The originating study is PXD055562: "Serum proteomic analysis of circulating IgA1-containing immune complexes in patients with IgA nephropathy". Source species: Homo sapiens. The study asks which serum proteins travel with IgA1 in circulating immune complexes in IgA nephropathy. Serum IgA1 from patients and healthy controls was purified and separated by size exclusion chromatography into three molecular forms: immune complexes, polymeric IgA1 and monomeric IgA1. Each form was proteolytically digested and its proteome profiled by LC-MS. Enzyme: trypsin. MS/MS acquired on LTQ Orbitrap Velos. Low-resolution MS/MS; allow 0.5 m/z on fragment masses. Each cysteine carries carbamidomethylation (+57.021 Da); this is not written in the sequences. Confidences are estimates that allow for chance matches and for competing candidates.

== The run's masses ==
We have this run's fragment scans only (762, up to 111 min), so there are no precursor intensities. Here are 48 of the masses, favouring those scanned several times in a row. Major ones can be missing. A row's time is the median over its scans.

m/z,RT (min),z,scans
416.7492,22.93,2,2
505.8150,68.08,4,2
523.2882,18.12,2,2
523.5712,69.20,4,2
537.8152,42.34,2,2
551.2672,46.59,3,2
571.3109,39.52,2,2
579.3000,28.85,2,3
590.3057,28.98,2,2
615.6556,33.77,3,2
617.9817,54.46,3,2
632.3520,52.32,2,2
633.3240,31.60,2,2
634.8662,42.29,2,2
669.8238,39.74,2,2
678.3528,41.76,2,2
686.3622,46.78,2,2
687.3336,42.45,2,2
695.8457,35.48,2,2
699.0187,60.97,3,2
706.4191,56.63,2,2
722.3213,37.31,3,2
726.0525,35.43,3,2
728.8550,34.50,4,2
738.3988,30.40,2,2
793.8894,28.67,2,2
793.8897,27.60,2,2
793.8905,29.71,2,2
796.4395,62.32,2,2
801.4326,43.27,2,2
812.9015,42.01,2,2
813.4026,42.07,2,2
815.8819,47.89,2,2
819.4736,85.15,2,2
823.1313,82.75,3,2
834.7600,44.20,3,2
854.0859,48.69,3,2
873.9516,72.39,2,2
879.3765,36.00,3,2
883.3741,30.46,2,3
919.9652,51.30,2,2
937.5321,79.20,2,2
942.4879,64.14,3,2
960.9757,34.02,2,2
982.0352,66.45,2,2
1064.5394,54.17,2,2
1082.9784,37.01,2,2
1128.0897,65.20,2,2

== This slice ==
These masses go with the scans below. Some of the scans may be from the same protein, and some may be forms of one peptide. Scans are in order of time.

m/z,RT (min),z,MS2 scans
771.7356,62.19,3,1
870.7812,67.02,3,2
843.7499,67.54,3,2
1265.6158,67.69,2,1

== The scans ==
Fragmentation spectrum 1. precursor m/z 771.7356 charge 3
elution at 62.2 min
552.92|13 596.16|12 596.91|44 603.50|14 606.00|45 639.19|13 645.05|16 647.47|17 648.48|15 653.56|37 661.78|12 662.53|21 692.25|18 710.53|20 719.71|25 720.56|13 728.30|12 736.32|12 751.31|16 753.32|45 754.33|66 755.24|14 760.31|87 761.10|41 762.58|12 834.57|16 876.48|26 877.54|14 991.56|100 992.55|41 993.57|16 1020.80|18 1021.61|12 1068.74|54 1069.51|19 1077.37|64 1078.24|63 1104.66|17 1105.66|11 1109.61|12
Peaks accounted for: -
Best candidate: unidentified

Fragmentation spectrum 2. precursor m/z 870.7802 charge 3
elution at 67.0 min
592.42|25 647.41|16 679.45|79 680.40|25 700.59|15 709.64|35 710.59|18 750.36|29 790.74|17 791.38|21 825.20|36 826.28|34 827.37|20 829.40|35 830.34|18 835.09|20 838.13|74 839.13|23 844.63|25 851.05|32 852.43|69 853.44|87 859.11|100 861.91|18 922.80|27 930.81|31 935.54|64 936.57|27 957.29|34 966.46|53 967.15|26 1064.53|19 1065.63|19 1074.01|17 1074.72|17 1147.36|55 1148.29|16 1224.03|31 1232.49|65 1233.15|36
Peaks accounted for: 592.42 = y5, 679.45 = y6, 750.36 = y7, 935.54 = y9, 1064.53 = y10, 647.41 = y12++, 825.20 = y15++, 709.64 = b12++, 838.13 = b14++, 930.81 = b16++, 966.46 = b17++, 1147.36 = b20++, 1232.49 = b22++, 700.59 = b12-H2O++, 680.40 = y6 isotope, 936.57 = y9 isotope
Best candidate: DKAQNLYQELLTQEGQASFQGLK isolated at M+1
Confidence: 40%
Other possibilities: DKAQN(deam)LYQELLTQEGQASFQGLK [20%]; DKAQ(deam)NLYQELLTQEGQASFQGLK [10%]; DKAQNLYQ(deam)ELLTQEGQASFQGLK [10%]

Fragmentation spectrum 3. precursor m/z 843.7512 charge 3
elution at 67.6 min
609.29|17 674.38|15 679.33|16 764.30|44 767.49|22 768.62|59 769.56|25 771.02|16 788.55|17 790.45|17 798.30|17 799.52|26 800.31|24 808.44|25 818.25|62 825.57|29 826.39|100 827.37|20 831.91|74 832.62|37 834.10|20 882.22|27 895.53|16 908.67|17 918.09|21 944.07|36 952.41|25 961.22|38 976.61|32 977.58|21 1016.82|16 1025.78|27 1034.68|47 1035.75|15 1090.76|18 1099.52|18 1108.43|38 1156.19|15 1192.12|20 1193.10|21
Peaks accounted for: 674.38 = y6, 788.55 = y7, 976.61 = y9, 818.25 = y15++, 882.22 = y16++, 961.22 = y18++, 1034.68 = y19++, 1108.43 = y20++, 609.29 = b5, 767.49 = b7, 895.53 = b8, 1192.12 = b22++, 679.33 = b6-NH3, 768.62 = b14-H2O++, 977.58 = y9 isotope
Best candidate: NSLFFSAQPFEITASTNNEGNLK
Confidence: 90%

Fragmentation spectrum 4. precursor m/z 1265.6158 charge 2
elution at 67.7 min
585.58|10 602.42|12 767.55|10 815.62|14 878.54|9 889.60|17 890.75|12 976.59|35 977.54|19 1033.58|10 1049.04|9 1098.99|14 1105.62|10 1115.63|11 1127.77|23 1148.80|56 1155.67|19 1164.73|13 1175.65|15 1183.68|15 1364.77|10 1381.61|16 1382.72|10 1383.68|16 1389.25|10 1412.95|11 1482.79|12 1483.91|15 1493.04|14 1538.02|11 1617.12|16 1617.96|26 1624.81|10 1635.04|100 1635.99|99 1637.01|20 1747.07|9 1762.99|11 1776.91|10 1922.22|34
Peaks accounted for: 889.60 = y8, 976.59 = y9, 1148.80 = y11, 1538.02 = y14, 1635.04 = y15, 1922.22 = y18, 767.55 = b7, 1483.91 = b13, 1617.96 = y15-NH3, 1747.07 = y16-NH3, 878.54 = b8-H2O, 1364.77 = b12-H2O, 1624.81 = b15-NH3, 890.75 = y8 isotope, 977.54 = y9 isotope, 1635.99 = y15 isotope
Best candidate: NSLFFSAQ(deam)PFEITASTNNEGNLK
Confidence: 30%
Other possibilities: N(deam)SLFFSAQPFEITASTNNEGNLK [25%]; NSLFFSAQPFEITASTNNEGNLK isolated at M+1 [25%]

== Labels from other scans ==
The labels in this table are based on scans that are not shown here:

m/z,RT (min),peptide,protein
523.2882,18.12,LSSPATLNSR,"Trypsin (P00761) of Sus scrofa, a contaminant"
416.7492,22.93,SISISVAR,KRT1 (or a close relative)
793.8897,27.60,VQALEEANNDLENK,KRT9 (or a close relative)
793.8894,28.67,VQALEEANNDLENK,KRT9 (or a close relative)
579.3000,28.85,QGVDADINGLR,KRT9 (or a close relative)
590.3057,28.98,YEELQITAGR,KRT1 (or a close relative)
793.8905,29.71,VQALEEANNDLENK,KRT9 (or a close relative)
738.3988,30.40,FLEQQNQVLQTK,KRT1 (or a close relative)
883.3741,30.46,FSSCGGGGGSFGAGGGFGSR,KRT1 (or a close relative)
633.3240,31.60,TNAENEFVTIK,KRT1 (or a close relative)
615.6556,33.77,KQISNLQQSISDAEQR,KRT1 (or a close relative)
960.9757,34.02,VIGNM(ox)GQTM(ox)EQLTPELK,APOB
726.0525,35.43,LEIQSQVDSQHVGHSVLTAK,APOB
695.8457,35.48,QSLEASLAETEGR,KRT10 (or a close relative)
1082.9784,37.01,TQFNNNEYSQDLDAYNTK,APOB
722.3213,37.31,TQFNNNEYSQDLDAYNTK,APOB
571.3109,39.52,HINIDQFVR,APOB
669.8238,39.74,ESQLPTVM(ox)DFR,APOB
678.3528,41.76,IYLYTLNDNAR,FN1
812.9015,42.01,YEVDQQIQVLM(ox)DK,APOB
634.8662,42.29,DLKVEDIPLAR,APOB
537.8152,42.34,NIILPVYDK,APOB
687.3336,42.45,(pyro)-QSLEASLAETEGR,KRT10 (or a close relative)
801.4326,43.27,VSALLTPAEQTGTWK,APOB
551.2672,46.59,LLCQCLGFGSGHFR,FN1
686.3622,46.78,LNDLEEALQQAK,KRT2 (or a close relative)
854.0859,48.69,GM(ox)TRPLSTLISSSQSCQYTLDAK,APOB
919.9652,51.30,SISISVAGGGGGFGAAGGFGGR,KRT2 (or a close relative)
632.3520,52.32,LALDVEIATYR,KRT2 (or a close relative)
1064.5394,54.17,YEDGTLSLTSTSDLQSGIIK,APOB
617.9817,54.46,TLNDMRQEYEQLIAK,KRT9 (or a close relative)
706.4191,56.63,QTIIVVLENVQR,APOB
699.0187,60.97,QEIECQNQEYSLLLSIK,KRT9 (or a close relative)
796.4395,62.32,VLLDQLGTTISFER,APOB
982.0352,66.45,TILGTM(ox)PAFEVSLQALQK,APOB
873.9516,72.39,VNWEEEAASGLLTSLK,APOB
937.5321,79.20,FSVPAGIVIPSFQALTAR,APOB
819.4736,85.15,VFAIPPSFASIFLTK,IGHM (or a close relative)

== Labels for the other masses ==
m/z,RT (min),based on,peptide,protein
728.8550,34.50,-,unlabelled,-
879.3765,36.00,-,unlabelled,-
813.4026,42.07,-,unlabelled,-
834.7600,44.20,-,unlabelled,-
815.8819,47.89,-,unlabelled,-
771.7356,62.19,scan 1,unlabelled,-
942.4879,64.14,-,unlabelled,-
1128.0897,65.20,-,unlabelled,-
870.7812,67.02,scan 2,DKAQNLYQELLTQEGQASFQGLK isolated at M+1 (only a guess),"APOB, if the peptide is right"
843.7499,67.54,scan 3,NSLFFSAQPFEITASTNNEGNLK,APOB
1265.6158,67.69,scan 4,NSLFFSAQ(deam)PFEITASTNNEGNLK (only a guess),"APOB, if the peptide is right"
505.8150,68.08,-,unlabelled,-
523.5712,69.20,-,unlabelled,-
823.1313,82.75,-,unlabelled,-